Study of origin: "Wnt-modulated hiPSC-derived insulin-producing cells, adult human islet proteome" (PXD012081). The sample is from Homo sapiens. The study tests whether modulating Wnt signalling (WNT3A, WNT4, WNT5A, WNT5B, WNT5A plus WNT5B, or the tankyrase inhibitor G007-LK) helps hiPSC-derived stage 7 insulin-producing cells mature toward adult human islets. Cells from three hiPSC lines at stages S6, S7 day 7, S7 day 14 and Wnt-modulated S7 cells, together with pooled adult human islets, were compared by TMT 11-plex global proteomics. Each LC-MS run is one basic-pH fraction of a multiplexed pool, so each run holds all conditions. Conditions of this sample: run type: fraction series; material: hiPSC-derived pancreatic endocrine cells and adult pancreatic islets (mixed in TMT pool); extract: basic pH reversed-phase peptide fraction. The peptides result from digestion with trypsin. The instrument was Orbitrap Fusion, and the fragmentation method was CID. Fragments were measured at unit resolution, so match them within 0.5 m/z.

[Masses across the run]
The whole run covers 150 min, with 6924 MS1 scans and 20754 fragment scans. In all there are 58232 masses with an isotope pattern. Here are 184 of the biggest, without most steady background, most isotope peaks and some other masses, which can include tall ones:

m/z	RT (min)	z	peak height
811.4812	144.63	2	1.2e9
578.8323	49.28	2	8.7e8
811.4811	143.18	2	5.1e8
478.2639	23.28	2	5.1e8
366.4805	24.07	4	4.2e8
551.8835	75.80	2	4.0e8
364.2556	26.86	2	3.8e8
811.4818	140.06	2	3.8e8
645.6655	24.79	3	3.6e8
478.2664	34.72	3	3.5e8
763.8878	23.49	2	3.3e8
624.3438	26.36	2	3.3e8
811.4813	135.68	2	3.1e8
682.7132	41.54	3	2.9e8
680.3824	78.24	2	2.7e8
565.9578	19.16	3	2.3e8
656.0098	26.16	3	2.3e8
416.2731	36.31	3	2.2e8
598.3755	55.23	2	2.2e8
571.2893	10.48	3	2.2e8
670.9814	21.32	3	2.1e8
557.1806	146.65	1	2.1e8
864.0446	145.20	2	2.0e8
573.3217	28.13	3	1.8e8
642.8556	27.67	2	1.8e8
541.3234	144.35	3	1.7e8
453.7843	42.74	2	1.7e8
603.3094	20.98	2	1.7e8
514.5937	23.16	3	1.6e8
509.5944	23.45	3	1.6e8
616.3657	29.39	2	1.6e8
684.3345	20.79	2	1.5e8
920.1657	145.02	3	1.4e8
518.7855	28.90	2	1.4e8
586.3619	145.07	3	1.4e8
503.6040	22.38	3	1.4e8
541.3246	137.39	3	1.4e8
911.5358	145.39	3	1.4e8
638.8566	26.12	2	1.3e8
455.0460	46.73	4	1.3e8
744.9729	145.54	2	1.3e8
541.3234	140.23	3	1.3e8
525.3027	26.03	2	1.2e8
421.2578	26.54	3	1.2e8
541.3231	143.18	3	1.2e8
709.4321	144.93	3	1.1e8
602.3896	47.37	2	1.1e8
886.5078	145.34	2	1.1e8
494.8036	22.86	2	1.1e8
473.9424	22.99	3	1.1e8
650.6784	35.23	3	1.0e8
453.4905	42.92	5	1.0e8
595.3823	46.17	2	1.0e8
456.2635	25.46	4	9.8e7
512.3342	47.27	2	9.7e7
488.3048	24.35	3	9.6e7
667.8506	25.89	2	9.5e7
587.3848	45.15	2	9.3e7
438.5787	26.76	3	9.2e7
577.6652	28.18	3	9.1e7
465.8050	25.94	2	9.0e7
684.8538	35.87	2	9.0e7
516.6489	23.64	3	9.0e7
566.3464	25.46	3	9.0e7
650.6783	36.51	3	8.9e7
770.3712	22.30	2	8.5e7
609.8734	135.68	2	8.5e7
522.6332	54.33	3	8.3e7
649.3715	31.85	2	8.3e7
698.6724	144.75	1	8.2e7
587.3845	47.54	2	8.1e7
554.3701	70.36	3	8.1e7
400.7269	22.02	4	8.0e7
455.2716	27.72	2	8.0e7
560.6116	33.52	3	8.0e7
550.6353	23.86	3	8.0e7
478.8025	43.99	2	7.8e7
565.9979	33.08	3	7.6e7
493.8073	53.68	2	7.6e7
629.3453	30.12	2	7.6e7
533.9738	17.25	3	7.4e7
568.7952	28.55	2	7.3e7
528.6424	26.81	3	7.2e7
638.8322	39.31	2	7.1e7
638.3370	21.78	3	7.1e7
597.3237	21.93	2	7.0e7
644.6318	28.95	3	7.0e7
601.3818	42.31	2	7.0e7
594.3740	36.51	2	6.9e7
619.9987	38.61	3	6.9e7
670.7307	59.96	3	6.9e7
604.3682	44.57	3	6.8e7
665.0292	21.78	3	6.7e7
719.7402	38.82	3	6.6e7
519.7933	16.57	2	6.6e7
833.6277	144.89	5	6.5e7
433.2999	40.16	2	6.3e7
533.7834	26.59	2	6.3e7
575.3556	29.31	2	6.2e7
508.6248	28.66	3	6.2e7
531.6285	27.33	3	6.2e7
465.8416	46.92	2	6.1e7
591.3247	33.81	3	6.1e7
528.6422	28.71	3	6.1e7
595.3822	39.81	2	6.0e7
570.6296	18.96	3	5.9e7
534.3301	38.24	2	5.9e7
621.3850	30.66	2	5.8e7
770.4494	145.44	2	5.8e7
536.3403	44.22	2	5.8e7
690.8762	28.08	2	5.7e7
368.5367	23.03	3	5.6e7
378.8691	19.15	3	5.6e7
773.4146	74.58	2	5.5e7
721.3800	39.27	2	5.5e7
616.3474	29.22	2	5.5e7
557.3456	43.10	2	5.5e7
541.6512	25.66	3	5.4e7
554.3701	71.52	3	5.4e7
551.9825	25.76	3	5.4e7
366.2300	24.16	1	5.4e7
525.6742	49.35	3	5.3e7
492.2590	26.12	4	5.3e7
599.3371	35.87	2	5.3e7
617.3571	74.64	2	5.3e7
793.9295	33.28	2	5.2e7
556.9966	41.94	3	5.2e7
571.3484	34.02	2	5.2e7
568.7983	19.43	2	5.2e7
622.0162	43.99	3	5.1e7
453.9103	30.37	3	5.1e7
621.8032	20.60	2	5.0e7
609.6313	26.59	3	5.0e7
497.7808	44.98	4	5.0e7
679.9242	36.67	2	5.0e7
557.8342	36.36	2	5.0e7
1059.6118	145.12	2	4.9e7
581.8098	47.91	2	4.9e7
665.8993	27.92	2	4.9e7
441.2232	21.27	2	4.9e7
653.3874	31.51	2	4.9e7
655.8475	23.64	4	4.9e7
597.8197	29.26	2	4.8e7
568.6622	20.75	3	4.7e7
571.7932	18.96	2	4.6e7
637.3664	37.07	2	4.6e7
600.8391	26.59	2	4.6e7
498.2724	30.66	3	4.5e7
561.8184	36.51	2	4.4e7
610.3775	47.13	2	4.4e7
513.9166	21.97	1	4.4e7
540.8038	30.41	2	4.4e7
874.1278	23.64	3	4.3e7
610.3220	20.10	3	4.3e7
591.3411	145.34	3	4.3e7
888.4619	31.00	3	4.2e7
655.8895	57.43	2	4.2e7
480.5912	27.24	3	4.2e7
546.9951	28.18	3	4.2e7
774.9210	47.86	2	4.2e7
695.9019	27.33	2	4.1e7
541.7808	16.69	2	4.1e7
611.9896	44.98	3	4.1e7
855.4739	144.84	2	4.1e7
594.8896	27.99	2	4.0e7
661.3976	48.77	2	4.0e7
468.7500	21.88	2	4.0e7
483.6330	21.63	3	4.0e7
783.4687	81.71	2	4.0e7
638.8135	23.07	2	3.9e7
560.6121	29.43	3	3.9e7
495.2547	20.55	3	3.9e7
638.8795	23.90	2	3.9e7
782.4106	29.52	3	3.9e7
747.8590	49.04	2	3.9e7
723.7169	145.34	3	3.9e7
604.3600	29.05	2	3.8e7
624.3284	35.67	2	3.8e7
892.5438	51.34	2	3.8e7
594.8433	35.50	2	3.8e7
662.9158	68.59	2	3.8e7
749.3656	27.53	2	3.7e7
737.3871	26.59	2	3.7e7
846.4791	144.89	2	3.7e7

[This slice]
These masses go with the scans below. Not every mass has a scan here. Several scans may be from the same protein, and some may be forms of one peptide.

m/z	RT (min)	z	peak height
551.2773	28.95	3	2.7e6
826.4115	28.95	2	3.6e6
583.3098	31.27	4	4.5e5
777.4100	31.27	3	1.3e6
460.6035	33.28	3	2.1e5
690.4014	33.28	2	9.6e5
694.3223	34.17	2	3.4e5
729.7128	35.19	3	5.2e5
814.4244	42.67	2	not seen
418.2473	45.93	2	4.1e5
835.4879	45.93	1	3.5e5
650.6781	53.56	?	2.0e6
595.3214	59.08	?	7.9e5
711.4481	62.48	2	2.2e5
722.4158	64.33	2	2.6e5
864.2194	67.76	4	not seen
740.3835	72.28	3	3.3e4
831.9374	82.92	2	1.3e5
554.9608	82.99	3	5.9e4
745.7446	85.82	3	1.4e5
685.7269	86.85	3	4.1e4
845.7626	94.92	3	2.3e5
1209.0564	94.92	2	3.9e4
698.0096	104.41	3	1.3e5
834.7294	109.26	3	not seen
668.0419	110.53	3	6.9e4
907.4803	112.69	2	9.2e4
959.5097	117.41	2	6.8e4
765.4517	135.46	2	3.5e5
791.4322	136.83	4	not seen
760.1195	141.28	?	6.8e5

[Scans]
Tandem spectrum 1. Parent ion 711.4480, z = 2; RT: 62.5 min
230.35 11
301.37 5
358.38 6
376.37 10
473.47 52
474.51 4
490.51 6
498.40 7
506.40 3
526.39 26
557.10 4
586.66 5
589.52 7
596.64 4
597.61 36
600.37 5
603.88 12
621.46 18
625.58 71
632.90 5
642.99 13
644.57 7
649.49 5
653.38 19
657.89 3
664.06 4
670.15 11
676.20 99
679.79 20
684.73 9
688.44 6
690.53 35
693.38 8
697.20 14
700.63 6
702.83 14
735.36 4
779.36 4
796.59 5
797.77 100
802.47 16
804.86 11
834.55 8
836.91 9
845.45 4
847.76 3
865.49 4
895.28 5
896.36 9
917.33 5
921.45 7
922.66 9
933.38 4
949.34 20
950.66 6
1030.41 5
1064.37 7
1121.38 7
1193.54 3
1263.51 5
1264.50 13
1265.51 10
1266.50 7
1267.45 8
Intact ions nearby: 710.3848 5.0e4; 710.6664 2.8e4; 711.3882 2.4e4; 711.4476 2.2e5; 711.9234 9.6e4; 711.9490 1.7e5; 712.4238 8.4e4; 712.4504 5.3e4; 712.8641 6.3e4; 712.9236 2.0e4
Top hit: [TMT6plex]-AGPAVPGGLPK[TMT6plex] (99%)
Source protein: Ankyrin repeat- and BTB/POZ domain-containing protein 3 (ABTB3, A6QL63)
Peak labels: y6 at 797.77 | b5 or y4-H2O at 625.58 | y2 at 473.47 | b4 at 526.39 | precursor-H2O++ at 702.83 | y1 at 376.37 | a4 at 498.40 | y5 at 700.63 | y8-NH3 at 950.66 | y3 at 586.66 | b1 at 301.37 | y2 isotope at 474.51

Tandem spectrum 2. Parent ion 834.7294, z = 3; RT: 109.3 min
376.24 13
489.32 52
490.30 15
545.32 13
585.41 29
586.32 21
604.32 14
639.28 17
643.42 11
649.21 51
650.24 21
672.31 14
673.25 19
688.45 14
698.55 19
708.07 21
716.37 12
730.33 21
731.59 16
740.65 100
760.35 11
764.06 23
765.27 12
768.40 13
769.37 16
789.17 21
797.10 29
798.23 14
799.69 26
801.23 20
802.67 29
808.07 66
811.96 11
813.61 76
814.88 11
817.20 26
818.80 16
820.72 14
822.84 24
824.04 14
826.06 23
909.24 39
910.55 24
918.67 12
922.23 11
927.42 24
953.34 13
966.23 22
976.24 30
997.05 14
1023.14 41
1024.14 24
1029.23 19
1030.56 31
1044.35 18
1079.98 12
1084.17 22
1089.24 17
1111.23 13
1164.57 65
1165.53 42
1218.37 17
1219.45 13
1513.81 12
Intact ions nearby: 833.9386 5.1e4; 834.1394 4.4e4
Top hit: [TMT6plex]-TSAPSGVFLENM[Oxidation]GGPYC[Carbamidomethyl]QWR (99%)
Source protein: Contactin-associated protein 1 (CNTNAP1, P78357)
Peak labels: b12++ at 740.65 | b19++ at 1164.57 | y3 or b3 at 489.32 | y4 at 649.21 | y8 at 1023.14 | y6 at 909.24 | b8 at 976.24 | y8 isotope at 1024.14 | b16++ at 927.42 | y12++ at 764.06 | y7 at 966.23 | b6 at 730.33 | y4 isotope at 650.24 | b5 at 673.25 | b10 at 1218.37 | b10 isotope at 1219.45

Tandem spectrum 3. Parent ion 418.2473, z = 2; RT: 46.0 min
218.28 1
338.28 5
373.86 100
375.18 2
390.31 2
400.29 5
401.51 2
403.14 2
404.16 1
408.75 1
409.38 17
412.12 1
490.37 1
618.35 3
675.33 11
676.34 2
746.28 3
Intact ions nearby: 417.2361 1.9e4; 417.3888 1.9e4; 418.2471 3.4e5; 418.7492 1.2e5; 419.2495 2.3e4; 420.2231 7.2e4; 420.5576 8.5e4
Top hit: [TMT6plex]-FIGAGAA (99%)
Source protein: ATP synthase F(0) complex subunit C1, mitochondrial (ATP5MC1, P05496) (or a close relative)
Peak labels: precursor-H2O++ at 409.38 | b5 at 675.33 | b4 at 618.35 | b6 at 746.28 | b5 isotope at 676.34

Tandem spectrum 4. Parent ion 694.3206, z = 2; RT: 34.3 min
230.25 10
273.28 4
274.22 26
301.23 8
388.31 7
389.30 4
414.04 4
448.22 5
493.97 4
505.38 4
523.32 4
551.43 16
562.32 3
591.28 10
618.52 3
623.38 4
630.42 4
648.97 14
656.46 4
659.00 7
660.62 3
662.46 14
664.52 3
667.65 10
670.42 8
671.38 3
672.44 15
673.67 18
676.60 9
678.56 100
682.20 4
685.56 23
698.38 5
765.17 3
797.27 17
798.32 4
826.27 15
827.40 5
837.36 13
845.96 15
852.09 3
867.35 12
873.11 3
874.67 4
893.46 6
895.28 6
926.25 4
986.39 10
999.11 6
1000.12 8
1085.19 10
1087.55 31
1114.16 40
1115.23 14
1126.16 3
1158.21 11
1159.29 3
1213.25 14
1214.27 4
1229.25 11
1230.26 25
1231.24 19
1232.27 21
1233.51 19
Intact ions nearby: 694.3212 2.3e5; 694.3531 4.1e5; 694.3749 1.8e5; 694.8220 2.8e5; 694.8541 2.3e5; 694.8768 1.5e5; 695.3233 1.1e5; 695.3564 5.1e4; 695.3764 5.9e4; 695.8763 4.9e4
Top hit: [TMT6plex]-SFSMDSDDVR (99%)
Source protein: Ankyrin repeat- and BTB/POZ domain-containing protein 3 (ABTB3, A6QL63)
Peak labels: b8 at 1114.16 | y2 at 274.22 | precursor-H2O++ at 685.56 | b5 at 797.27 | b3 at 551.43 | b8 isotope at 1115.23 | b9 at 1213.25 | y7 at 837.36 | y5 at 591.28 | b5 isotope at 798.32 | a3 at 523.32 | b9 isotope at 1214.27 | b4 at 682.20

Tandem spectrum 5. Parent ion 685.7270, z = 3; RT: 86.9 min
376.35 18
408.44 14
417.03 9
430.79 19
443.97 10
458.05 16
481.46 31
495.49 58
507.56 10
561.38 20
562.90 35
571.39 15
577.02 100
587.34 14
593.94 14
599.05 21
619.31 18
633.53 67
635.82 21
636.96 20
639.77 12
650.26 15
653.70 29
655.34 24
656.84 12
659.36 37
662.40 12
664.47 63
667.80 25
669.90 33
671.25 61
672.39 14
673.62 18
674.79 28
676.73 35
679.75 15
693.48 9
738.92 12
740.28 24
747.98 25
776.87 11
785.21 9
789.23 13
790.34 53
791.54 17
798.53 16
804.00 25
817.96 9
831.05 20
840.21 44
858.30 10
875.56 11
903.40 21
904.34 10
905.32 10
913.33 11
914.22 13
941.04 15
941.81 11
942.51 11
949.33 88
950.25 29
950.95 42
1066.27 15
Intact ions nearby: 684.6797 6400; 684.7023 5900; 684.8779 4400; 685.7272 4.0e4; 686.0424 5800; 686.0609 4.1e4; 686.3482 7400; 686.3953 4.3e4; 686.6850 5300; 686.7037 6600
Top hit: [TMT6plex]-K[TMT6plex]LC[Carbamidomethyl]EYITQTTLAR (99%)
Source protein: E3 ubiquitin-protein ligase MSL2 (MSL2, Q9HCI7)
Peak labels: b5++ at 577.02 | b6++ at 633.53 | b4++ at 495.49 | y7 at 790.34 | b10-H2O++ at 840.21 | b8++ at 747.98 | y8 at 903.40 | y5 at 561.38 | b3++ at 430.79 | b9++ at 798.53 | b12++ at 941.04 | b1 at 587.34 | y8 isotope at 904.34

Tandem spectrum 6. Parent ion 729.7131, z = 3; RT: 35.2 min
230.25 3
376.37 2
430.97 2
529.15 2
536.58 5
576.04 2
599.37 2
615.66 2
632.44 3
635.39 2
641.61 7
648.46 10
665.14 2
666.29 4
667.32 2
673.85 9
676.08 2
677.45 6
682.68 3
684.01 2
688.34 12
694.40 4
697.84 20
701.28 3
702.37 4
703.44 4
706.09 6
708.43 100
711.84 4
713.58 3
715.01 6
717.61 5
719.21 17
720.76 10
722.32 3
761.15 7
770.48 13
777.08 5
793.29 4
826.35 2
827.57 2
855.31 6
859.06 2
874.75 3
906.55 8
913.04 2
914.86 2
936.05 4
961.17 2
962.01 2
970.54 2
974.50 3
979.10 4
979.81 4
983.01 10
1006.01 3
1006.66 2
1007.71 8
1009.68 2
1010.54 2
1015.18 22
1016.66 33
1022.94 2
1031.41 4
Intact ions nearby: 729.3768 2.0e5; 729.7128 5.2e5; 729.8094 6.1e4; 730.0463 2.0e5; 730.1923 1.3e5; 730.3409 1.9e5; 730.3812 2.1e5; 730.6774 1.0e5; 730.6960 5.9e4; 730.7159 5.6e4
Top hit: [TMT6plex]-SSEDEEMK[TMT6plex]ASVC[Carbamidomethyl]K[TMT6plex] (99%)
Source protein: Zinc finger protein Rlf (RLF, Q13129)
Peak labels: b8++ or y8-NH3++ at 697.84 | y9++ at 770.48 | b4 at 648.46 | b6 or b12++ at 906.55 | y7++ at 641.61 | y8++ at 706.09 | b10++ at 777.08 | y2 at 536.58 | y12++ at 936.05 | y6++ at 576.04

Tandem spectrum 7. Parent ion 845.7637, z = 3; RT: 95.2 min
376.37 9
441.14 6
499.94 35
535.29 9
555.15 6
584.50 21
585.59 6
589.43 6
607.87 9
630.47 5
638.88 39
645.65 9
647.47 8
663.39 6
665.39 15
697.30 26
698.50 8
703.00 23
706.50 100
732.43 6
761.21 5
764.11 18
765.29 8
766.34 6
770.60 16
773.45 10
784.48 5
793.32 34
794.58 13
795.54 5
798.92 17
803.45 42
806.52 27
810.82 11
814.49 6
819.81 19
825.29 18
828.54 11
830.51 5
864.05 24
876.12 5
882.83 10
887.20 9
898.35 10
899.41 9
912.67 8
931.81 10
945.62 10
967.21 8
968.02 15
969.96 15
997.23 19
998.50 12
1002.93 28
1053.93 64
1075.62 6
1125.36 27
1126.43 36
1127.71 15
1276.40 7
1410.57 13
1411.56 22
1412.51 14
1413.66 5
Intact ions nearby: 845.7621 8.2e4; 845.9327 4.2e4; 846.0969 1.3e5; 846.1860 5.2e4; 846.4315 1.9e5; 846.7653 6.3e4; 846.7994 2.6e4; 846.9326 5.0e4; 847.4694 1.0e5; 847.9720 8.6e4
Top hit: [TMT6plex]-GALILSNVQPSDTM[Oxidation]VTQC[Carbamidomethyl]EAR (90%)
Source protein: Neural cell adhesion molecule L1 (L1CAM, P32004)
Peak labels: b9 or y20++ at 1125.36 | b5 at 697.30 | y14++ at 819.81 | y6 at 764.11 | y12 at 1410.57 | b7 at 898.35 | y17-H2O++ at 967.21 | y6 isotope at 765.29 | b5 isotope at 698.50 | y15++ at 876.12 | b6 at 784.48

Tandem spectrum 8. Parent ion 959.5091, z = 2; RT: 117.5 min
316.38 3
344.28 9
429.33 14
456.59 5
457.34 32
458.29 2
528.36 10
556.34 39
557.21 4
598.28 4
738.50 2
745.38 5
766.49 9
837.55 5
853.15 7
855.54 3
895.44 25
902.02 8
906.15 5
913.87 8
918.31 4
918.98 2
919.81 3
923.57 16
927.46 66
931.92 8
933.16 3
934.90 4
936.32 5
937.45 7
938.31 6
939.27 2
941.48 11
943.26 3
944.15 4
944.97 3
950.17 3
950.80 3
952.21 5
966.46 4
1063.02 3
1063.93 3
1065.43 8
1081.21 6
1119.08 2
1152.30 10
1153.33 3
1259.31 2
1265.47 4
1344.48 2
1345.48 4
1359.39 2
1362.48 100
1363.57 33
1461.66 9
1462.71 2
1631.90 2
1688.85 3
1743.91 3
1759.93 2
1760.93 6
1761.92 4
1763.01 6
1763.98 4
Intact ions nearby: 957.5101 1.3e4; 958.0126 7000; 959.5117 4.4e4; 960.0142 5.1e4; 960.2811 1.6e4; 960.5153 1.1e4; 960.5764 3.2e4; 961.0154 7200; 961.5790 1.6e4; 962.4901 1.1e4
Top hit: [TMT6plex]-GGLVPLAEVSGC[Carbamidomethyl]C[Carbamidomethyl]TLR (99%)
Source protein: Sphingosine kinase 2 (SPHK2, Q9NRA0)
Peak labels: y12 at 1362.48 | b4 at 556.34 | y12 isotope at 1363.57 | b3 at 457.34 | a3 at 429.33 | y10 at 1152.30 | a4 at 528.36 | b6 at 766.49 | y13 at 1461.66 | b2 at 344.28 | b9 at 1065.43 | y7 at 853.15 | y9 at 1081.21 | y8 at 952.21 | b7 at 837.55 | b4 isotope at 557.21 | y12-NH3 at 1345.48 | y11 at 1265.47 | b8 at 966.46 | b15 at 1743.91 | y10 isotope at 1153.33 | a6 at 738.50 | y13 isotope at 1462.71 | y12-H2O at 1344.48 | b3 isotope at 458.29

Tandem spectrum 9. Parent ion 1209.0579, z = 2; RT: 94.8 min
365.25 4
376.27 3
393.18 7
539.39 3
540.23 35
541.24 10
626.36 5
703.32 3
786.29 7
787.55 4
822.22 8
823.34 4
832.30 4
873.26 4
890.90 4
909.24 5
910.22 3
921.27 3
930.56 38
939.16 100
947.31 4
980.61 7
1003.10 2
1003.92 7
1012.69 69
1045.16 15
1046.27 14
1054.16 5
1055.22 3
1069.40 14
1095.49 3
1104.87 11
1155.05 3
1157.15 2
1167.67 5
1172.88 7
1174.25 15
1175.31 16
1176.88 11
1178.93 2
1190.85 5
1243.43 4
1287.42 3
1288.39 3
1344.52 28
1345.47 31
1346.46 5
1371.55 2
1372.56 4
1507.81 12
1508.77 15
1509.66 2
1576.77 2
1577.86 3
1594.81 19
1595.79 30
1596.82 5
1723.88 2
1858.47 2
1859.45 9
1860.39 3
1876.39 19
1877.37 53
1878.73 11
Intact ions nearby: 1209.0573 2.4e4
Top hit: QPAIMPGQSYGLEDGSC[Carbamidomethyl]SYK[TMT6plex] (90%)
Source protein: Heterogeneous nuclear ribonucleoprotein L (HNRNPL, P14866)
Peak labels: y15++ at 939.16 | y6 at 930.56 | y10 at 1344.52 | y12 at 1594.81 | y7 at 1045.16 | y8 at 1174.25 | y11 at 1507.81 | b18 at 1878.73 | b4-NH3 at 393.18 | y4 at 786.29 | y3 at 626.36 | b12 at 1243.43 | y5 at 873.26 | b13 at 1372.56 | y2 at 539.39 | y1 at 376.27 | y9 at 1287.42 | y12-H2O at 1576.77

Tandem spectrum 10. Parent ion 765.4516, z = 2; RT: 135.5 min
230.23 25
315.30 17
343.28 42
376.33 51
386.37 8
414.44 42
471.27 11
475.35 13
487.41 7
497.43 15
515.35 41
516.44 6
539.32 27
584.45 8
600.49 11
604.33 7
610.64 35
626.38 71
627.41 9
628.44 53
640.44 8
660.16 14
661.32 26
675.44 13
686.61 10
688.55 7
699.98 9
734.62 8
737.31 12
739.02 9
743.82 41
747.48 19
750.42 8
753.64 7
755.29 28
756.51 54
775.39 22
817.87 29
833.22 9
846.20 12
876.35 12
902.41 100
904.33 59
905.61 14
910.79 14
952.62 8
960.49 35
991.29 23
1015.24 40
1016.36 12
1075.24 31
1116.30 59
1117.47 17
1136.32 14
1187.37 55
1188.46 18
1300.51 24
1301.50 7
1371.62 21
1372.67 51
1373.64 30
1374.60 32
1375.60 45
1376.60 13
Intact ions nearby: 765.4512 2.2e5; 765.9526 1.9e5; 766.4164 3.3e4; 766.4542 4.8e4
Top hit: [TMT6plex]-LATLFESYK[TMT6plex] (99%)
Source protein: DALR anticodon-binding domain-containing protein 3 (DALRD3, Q5D0E6)
Peak labels: y5 at 902.41 | y3 at 626.38 | y7 at 1116.30 | b6 at 904.33 | y8 at 1187.37 | precursor-H2O++ at 756.51 | b4 at 628.44 | y1 at 376.33 | b1 at 343.28 | b2 at 414.44 | b3 at 515.35 | y6 at 1015.24 | y4 at 755.29 | y2 at 539.32 | b5 at 775.39 | a5 at 747.48 | y8 isotope at 1188.46 | a1 at 315.30 | y7 isotope at 1117.47 | b3-H2O at 497.43 | y4-H2O at 737.31 | y6 isotope at 1016.36 | y3 isotope at 627.41 | a2 at 386.37 | a3 at 487.41 | b3 isotope at 516.44

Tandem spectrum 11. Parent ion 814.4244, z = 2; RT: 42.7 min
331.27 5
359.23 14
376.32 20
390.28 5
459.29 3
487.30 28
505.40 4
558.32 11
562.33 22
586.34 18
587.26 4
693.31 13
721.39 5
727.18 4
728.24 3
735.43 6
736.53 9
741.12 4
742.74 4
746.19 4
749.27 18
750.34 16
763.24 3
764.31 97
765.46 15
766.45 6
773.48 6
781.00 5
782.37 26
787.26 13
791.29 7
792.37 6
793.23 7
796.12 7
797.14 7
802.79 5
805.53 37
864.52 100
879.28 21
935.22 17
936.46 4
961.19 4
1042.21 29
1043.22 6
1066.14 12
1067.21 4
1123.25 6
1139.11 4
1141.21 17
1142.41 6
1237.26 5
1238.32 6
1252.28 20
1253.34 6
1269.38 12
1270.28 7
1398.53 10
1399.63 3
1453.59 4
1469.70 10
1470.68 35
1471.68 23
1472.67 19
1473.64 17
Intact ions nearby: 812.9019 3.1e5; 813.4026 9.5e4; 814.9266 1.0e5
Top hit: [TMT6plex]-EQVYDAMGEK[TMT6plex] (99%)
Source protein: Nuclear autoantigenic sperm protein (NASP, P49321)
Peak labels: b5 at 864.52 | y5 at 764.31 | precursor-H2O++ at 805.53 | y7 at 1042.21 | b2 at 487.30 | y3 at 562.33 | y6 at 879.28 | y1 at 376.32 | b9 at 1252.28 | b3 at 586.34 | b4 at 749.27 | y8 at 1141.21 | b6 at 935.22 | y5 isotope at 765.46 | b1 or y1-NH3 at 359.23 | y4 at 693.31 | y9 at 1269.38 | a3 at 558.32 | y9 isotope at 1270.28 | b9 isotope at 1253.34 | y7 isotope at 1043.22 | a1 at 331.27 | a4 at 721.39 | y5-H2O at 746.19 | y2 at 505.40 | b3 isotope at 587.26 | a2 at 459.29

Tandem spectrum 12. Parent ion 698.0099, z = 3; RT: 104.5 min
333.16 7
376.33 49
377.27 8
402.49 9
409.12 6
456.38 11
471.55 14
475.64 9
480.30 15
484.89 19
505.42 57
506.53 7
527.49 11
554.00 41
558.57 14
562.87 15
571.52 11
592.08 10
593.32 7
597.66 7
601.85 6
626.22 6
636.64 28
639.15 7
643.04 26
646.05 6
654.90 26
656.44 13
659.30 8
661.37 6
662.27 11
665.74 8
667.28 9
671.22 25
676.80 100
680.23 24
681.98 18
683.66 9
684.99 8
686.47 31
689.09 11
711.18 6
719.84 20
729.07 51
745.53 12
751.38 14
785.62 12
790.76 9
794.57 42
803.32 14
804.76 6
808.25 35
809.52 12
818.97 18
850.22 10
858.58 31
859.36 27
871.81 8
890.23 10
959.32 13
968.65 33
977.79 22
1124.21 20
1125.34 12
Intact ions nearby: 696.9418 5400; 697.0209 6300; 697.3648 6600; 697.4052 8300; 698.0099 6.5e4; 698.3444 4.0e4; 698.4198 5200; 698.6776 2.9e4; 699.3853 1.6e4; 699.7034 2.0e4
Top hit: [TMT6plex]-LLAEM[Oxidation]SSFC[Carbamidomethyl]GDMEK[TMT6plex] (99%)
Source protein: Apoptosis inhibitor 5 (API5, Q9BZZ5)
Peak labels: y2 at 505.42 | b11++ at 729.07 | y1 at 376.33 | b12++ at 794.57 | b8-H2O++ at 554.00 | y5 at 808.25 | y6 at 968.65 | b9++ at 643.04 | y6++ at 484.89 | y12++ at 818.97 | b8++ at 562.87 | y4 at 751.38 | y7++ at 558.57 | b4 at 656.44 | b12-H2O++ or b5-H2O at 785.62 | b3 at 527.49 | b2 at 456.38 | y1 isotope at 377.27 | y2 isotope at 506.53 | y8++ at 601.85

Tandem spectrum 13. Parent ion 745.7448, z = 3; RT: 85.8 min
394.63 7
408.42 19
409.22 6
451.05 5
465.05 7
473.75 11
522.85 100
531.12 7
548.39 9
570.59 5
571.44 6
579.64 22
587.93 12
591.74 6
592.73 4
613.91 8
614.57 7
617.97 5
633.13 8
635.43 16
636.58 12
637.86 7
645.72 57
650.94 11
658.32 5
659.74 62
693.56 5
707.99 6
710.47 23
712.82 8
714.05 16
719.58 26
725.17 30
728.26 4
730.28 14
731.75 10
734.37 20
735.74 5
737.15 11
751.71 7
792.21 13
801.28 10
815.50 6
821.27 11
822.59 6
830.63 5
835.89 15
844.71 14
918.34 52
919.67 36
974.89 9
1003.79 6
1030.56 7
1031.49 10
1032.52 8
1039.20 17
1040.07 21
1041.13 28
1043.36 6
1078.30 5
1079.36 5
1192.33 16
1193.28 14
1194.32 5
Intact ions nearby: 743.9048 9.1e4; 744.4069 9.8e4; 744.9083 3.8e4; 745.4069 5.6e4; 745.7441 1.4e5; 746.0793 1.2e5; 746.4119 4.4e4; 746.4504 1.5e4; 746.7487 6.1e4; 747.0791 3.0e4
Top hit: [TMT6plex]-K[TMT6plex]VELDNC[Carbamidomethyl]PSVSPYLR (99%)
Source protein: Beta-1,4-galactosyltransferase 4 (B4GALT4, O60513)
Peak labels: b7++ at 659.74 | y11-NH3++ or y11-H2O++ at 645.72 | y8 at 918.34 | b6++ at 579.64 | y6 at 734.37 | b3++ at 408.42 | y10 at 1192.33 | y5 at 635.43 | b11++ at 844.71 | y10 isotope at 1193.28 | y10-H2O++ at 587.93 | y7 at 821.27 | b14++ at 1031.49 | b10++ at 801.28 | y4 at 548.39 | b13++ at 974.89 | b8++ at 707.99 | b3 at 815.50 | a2 at 658.32

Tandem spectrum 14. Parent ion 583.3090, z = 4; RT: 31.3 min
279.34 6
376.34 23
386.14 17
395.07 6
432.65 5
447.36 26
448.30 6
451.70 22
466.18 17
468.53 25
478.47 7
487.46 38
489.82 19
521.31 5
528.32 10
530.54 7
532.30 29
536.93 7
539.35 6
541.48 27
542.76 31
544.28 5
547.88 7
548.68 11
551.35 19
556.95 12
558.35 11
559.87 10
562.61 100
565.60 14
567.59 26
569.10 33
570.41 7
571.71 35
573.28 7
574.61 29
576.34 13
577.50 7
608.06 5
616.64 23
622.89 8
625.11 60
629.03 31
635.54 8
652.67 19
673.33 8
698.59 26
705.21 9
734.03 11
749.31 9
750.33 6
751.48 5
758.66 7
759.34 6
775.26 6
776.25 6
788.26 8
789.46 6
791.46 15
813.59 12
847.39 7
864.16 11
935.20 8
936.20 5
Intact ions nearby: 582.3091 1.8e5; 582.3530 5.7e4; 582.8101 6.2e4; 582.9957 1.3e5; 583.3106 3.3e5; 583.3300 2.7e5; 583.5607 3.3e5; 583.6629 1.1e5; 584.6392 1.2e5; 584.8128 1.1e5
Compared with scan 11, this peptide measures about 702.37 Da heavier. Shared peaks include that scan's b2, b4 and y1.
Top hit: [TMT6plex]-EQVYDAM[Oxidation]GEK[TMT6plex]EEAK[TMT6plex] (99%)
Source protein: Nuclear autoantigenic sperm protein (NASP, P49321)
Peak labels: y7++ at 625.11 | b2 at 487.46 | y2 at 447.36 | y8++ at 698.59 | y1 at 376.34 | y9+++ at 489.82 | y8+++ at 466.18 | y10++ at 791.46 | y3 at 576.34 | b10++ at 813.59 | a3 or y3-H2O at 558.35 | y9++ at 734.03 | y10+++ at 528.32 | b4 at 749.31 | y4 at 705.21 | b5-NH3 at 847.39 | y3 isotope at 577.50 | b8++ at 570.41 | y2 isotope at 448.30

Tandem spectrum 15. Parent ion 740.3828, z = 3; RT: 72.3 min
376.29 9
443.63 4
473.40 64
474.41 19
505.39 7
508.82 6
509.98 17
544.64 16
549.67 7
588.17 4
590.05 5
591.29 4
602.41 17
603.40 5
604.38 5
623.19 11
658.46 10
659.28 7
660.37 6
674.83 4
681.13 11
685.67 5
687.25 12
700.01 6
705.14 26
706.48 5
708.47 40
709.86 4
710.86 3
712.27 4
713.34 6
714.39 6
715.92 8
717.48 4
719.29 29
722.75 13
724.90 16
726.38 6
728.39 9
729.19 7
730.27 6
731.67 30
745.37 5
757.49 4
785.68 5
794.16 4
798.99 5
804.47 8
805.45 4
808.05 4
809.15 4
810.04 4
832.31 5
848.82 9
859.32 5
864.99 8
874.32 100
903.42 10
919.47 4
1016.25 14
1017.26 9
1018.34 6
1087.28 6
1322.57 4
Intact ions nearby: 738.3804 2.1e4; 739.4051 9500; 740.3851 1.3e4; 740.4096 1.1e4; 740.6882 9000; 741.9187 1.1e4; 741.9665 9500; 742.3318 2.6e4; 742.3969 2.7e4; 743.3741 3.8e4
Top hit: [TMT6plex]-NQC[Carbamidomethyl]LSAIASDAEQEPK[TMT6plex] (99%)
Source protein: Mediator of RNA polymerase II transcription subunit 13 (MED13, Q9UHV7)
Peak labels: y14++ or b14++ at 874.32 | y2 at 473.40 | y2 isotope at 474.41 | y3 at 602.41 | b8++ at 544.64 | b11++ at 681.13 | b6 at 903.42 | b4-NH3 at 728.39 | y1 at 376.29 | a5 at 804.47 | a3 at 604.38 | b4 at 745.37 | y3 isotope at 603.40

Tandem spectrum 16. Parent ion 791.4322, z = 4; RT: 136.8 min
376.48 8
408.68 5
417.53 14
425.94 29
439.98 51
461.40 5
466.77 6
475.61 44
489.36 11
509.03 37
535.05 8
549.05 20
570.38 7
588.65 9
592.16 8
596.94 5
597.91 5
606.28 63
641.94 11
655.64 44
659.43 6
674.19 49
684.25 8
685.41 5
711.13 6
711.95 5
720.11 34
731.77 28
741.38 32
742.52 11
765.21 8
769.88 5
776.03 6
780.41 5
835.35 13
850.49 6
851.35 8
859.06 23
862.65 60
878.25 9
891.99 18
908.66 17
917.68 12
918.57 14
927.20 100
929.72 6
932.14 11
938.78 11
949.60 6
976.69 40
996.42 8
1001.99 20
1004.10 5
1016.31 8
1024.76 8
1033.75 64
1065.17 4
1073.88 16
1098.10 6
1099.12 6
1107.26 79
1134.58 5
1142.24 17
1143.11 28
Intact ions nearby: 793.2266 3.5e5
Top hit: [TMT6plex]-ILNN[Deamidated]GHAFNVEFDDSQDK[TMT6plex]AVLK[TMT6plex] (45%); alternatively [TMT6plex]-ILNNGHAFN[Deamidated]VEFDDSQDK[TMT6plex]AVLK[TMT6plex] (45%)
Source protein: Carbonic anhydrase 2 (CA2, P00918)
Peak labels (first sequence): y12++ at 927.20 | y15++ at 1107.26 | y14++ at 1033.75 | b9++ at 606.28 | y11++ at 862.65 | y8++ at 674.19 | y13++ at 976.69 | y5++ at 509.03 | b11++ at 720.11 | y16++ at 1143.11 | y9++ at 731.77 | b17++ at 1073.88 | y2 at 489.36 | y3 at 588.65 | b16++ at 1016.31 | y14-H2O++ at 1024.76 | y1 at 376.48 | y4 at 659.43

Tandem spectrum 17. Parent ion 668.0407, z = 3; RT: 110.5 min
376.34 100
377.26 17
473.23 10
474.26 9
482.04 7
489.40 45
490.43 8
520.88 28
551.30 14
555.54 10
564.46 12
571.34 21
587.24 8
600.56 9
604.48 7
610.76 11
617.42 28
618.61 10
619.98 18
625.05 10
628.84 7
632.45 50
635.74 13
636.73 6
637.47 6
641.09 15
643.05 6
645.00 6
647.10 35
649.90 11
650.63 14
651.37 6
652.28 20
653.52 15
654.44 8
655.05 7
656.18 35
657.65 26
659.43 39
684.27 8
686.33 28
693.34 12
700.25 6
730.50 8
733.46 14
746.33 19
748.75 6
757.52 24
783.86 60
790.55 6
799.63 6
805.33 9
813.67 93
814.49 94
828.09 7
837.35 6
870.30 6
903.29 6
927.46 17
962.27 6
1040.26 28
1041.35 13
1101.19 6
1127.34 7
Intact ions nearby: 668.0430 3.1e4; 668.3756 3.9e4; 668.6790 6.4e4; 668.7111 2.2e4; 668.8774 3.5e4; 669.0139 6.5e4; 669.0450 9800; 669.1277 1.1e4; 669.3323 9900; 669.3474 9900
Top hit: [TMT6plex]-ELVDPSGLSEEQLK[TMT6plex] (99%)
Source protein: Band 4.1-like protein 4A (EPB41L4A, Q9HCS5)
Peak labels: y1 at 376.34 | b13++ or y13-H2O++ at 813.67 | y2 at 489.40 | b4 at 686.33 | b8++ at 520.88 | y3 at 617.42 | b3 at 571.34 | y4 at 746.33 | b10-H2O++ at 619.98 | b7 at 927.46 | y1 isotope at 377.26 | b9++ at 564.46 | b11++ at 693.34 | y9++ at 610.76 | y3 isotope at 618.61 | b9-H2O++ at 555.54 | y2 isotope at 490.43 | b10++ at 628.84 | b6 at 870.30

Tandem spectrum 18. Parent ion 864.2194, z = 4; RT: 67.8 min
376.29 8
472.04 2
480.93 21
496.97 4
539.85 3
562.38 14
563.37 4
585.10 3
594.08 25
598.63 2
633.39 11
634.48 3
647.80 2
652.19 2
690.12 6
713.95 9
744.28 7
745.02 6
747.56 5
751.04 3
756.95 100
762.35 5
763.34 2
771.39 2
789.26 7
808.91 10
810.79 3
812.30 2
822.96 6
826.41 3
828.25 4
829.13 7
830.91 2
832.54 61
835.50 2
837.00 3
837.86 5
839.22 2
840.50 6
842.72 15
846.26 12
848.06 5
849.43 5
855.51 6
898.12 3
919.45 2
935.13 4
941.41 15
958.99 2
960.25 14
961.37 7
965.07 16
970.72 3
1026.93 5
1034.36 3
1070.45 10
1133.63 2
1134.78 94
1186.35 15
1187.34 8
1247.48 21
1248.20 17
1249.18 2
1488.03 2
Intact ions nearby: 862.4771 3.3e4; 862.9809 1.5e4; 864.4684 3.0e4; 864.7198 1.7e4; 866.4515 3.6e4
Top hit: [TMT6plex]-AEVK[TMT6plex]K[TMT6plex]EDEPPEQAEPEPTEAWK[TMT6plex] (99%)
Source protein: Protein 4.1 (EPB41, P11171)
Peak labels: b14+++ at 756.95 | b14++ at 1134.78 | b16+++ at 832.54 | y8++ at 594.08 | y6++ at 480.93 | b16++ at 1247.48 | b20+++ at 965.07 | b19+++ at 941.41 | y2 at 562.38 | y3 at 633.39 | b8++ at 808.91 | b13++ at 1070.45 | b13+++ at 713.95 | y1 at 376.29 | y4 at 762.35 | y2 isotope at 563.37 | b11++ at 970.72 | y3 isotope at 634.48 | y14++ at 919.45 | y4 isotope at 763.34 | b7 at 1488.03

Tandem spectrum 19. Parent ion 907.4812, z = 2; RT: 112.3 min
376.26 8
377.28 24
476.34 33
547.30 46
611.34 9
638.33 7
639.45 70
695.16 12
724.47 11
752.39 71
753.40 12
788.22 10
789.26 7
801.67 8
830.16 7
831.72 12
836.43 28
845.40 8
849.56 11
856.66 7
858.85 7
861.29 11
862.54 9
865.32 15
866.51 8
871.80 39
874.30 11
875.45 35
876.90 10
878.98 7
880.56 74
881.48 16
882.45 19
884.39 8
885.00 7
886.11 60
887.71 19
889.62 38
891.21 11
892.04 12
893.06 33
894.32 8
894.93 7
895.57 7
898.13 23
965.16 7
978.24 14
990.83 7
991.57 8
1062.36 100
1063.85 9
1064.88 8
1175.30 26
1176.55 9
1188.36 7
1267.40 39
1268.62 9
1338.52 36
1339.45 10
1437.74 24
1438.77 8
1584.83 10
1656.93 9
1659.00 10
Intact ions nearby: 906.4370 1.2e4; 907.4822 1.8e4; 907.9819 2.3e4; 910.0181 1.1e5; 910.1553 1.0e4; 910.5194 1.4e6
Top hit: [TMT6plex]-FVYLPESSDSATLR (99%)
Source protein: TLR4 interactor with leucine rich repeats (TRIL, Q7L0X0)
Peak labels: y10 at 1062.36 | b4 at 752.39 | b3 at 639.45 | y5 at 547.30 | b9 at 1267.40 | y12 at 1338.52 | b2 at 476.34 | y8 at 836.43 | y13 at 1437.74 | b1 at 377.28 | b4 isotope at 753.40 | a4 at 724.47 | b5 at 849.56 | y12 isotope at 1339.45 | a3 at 611.34 | y13 isotope at 1438.77

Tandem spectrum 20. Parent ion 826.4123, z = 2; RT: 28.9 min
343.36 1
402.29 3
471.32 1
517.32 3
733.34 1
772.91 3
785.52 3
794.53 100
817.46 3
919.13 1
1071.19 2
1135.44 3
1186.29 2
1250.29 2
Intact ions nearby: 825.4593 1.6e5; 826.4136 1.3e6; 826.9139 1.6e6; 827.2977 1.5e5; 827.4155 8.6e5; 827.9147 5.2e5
Top hit: [TMT6plex]-LQATM[Oxidation]ETDDNIR (90%)
Source protein: Lipopolysaccharide-responsive and beige-like anchor protein (LRBA, P50851)
Peak labels: y4 at 517.32 | b8 at 1135.44 | y3 at 402.29 | precursor-H2O++ at 817.46 | b2 at 471.32 | y6 at 733.34 | b1 at 343.36

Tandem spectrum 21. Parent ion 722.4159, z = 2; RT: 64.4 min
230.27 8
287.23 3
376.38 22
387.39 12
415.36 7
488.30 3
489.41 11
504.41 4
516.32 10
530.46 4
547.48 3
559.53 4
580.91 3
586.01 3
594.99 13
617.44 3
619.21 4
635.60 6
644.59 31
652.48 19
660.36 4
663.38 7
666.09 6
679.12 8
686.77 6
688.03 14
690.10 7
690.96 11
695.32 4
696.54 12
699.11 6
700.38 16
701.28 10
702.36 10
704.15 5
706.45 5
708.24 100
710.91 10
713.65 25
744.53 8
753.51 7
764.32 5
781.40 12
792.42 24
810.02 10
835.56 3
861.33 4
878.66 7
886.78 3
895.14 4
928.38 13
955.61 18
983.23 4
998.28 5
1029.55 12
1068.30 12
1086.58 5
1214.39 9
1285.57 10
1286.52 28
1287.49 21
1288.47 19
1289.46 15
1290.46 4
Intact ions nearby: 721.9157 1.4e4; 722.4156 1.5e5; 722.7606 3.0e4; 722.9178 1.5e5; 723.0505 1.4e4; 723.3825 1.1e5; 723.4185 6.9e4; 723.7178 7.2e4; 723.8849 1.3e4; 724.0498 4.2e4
Top hit: [TMT6plex]-GQTFEYLK[TMT6plex] (99%)
Source protein: VIP36-like protein (LMAN2L, Q9H0V9)
Peak labels: precursor-H2O++ at 713.65 | b5 at 792.42 | y1 at 376.38 | y3 at 652.48 | b6 at 955.61 | y5 at 928.38 | a2 at 387.39 | y6 at 1029.55 | y4 at 781.40 | y2 at 489.41 | b3 at 516.32 | b2 at 415.36 | b4 at 663.38 | a3 at 488.30 | b1 at 287.23

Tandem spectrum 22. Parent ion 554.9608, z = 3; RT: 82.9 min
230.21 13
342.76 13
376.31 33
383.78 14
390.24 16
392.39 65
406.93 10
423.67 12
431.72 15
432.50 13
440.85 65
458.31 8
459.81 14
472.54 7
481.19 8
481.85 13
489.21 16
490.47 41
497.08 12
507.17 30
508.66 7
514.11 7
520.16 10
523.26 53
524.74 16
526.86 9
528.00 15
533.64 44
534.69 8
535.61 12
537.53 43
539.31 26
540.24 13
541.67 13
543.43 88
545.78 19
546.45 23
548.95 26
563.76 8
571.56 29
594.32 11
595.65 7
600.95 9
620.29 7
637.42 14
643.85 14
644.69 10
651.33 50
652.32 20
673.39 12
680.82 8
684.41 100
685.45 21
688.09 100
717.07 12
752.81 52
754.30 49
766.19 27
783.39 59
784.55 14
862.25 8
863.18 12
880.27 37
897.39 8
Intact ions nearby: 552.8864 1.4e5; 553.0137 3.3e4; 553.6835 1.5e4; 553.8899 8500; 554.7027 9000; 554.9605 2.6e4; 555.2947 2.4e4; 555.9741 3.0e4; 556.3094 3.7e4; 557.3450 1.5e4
Top hit: [TMT6plex]-IDILVNN[Deamidated]GGM[Oxidation]SQR (98%)
Source protein: Dehydrogenase/reductase SDR family member 7 (DHRS7, Q9Y394)
Peak labels: b4 at 684.41 | a3 at 543.43 | y8++ at 440.85 | b5 at 783.39 | y6 at 651.33 | y9++ at 490.47 | y8 at 880.27 | b7++ at 507.17 | y7 at 766.19 | b4 isotope at 685.45 | y6 isotope at 652.32 | y3 at 390.24 | b5 isotope at 784.55 | y7++ at 383.78 | b10++ at 637.42 | b8++ at 535.61 | y5 at 594.32 | y4-NH3 at 520.16 | b11++ at 680.82 | b6 at 897.39 | b9++ at 563.76 | b2 at 458.31

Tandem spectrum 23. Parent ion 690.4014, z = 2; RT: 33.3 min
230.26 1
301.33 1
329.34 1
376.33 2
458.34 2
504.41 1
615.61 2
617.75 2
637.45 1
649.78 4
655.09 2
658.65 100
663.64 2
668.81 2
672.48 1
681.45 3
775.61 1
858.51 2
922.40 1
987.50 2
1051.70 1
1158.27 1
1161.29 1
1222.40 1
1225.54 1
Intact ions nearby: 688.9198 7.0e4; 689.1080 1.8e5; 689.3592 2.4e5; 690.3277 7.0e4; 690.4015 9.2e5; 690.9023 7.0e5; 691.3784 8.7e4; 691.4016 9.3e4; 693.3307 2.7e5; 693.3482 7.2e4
Top hit: [TMT6plex]-VEM[Oxidation]SALQK[TMT6plex] (90%)
Source protein: Chromodomain-helicase-DNA-binding protein 2 (CHD2, O14647)
Peak labels: precursor-H2O++ at 681.45 | b2 at 458.34 | b7-NH3 at 987.50 | y1 at 376.33 | b6-H2O at 858.51 | b1 at 329.34 | a1 at 301.33 | y2 at 504.41

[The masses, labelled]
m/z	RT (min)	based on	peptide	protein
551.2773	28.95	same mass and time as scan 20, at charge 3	[TMT6plex]-LQATM[Oxidation]ETDDNIR	LRBA
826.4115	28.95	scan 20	[TMT6plex]-LQATM[Oxidation]ETDDNIR	LRBA
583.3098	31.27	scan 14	[TMT6plex]-EQVYDAM[Oxidation]GEK[TMT6plex]EEAK[TMT6plex]	NASP
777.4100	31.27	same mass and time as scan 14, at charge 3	[TMT6plex]-EQVYDAM[Oxidation]GEK[TMT6plex]EEAK[TMT6plex]	NASP
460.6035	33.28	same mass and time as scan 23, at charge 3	[TMT6plex]-VEM[Oxidation]SALQK[TMT6plex]	CHD2
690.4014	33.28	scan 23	[TMT6plex]-VEM[Oxidation]SALQK[TMT6plex]	CHD2
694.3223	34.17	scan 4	[TMT6plex]-SFSMDSDDVR	ABTB3
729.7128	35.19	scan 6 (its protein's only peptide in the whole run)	[TMT6plex]-SSEDEEMK[TMT6plex]ASVC[Carbamidomethyl]K[TMT6plex]	RLF (rests on one peptide)
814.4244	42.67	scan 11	[TMT6plex]-EQVYDAMGEK[TMT6plex]	NASP
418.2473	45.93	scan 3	[TMT6plex]-FIGAGAA	ATP5MC1 (or a close relative)
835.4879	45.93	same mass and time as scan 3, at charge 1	[TMT6plex]-FIGAGAA	ATP5MC1 (or a close relative)
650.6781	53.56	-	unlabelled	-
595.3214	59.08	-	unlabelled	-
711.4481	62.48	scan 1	[TMT6plex]-AGPAVPGGLPK[TMT6plex]	ABTB3
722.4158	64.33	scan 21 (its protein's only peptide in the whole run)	[TMT6plex]-GQTFEYLK[TMT6plex]	LMAN2L (rests on one peptide)
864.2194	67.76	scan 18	[TMT6plex]-AEVK[TMT6plex]K[TMT6plex]EDEPPEQAEPEPTEAWK[TMT6plex]	EPB41
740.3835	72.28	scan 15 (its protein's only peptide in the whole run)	[TMT6plex]-NQC[Carbamidomethyl]LSAIASDAEQEPK[TMT6plex]	MED13 (rests on one peptide)
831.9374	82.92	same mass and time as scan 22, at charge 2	[TMT6plex]-IDILVNN[Deamidated]GGM[Oxidation]SQR	DHRS7
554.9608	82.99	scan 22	[TMT6plex]-IDILVNN[Deamidated]GGM[Oxidation]SQR	DHRS7
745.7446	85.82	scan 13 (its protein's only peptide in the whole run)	[TMT6plex]-K[TMT6plex]VELDNC[Carbamidomethyl]PSVSPYLR	B4GALT4 (rests on one peptide)
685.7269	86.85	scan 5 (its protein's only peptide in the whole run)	[TMT6plex]-K[TMT6plex]LC[Carbamidomethyl]EYITQTTLAR	MSL2 (rests on one peptide)
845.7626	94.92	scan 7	[TMT6plex]-GALILSNVQPSDTM[Oxidation]VTQC[Carbamidomethyl]EAR	L1CAM
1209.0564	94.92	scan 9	QPAIMPGQSYGLEDGSC[Carbamidomethyl]SYK[TMT6plex]	HNRNPL
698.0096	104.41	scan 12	[TMT6plex]-LLAEM[Oxidation]SSFC[Carbamidomethyl]GDMEK[TMT6plex]	API5
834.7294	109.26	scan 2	[TMT6plex]-TSAPSGVFLENM[Oxidation]GGPYC[Carbamidomethyl]QWR	CNTNAP1
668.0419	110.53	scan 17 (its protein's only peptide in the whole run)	[TMT6plex]-ELVDPSGLSEEQLK[TMT6plex]	EPB41L4A (rests on one peptide)
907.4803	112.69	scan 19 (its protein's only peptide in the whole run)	[TMT6plex]-FVYLPESSDSATLR	TRIL (rests on one peptide)
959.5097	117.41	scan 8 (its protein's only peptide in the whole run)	[TMT6plex]-GGLVPLAEVSGC[Carbamidomethyl]C[Carbamidomethyl]TLR	SPHK2 (rests on one peptide)
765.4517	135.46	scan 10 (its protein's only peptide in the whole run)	[TMT6plex]-LATLFESYK[TMT6plex]	DALRD3 (rests on one peptide)
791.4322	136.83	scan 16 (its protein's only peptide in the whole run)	[TMT6plex]-ILNN[Deamidated]GHAFNVEFDDSQDK[TMT6plex]AVLK[TMT6plex] (site uncertain)	CA2 (rests on one peptide)
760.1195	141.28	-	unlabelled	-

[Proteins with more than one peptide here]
- Scans 1 and 4: 2 peptides of Ankyrin repeat- and BTB/POZ domain-containing protein 3 (ABTB3, A6QL63). These scans cover residues 116-126 and 521-530 of its 1104 residues.
- Scans 11 and 14: 2 peptides of Nuclear autoantigenic sperm protein (NASP, P49321). These scans cover residues 145-158 of its 788 residues.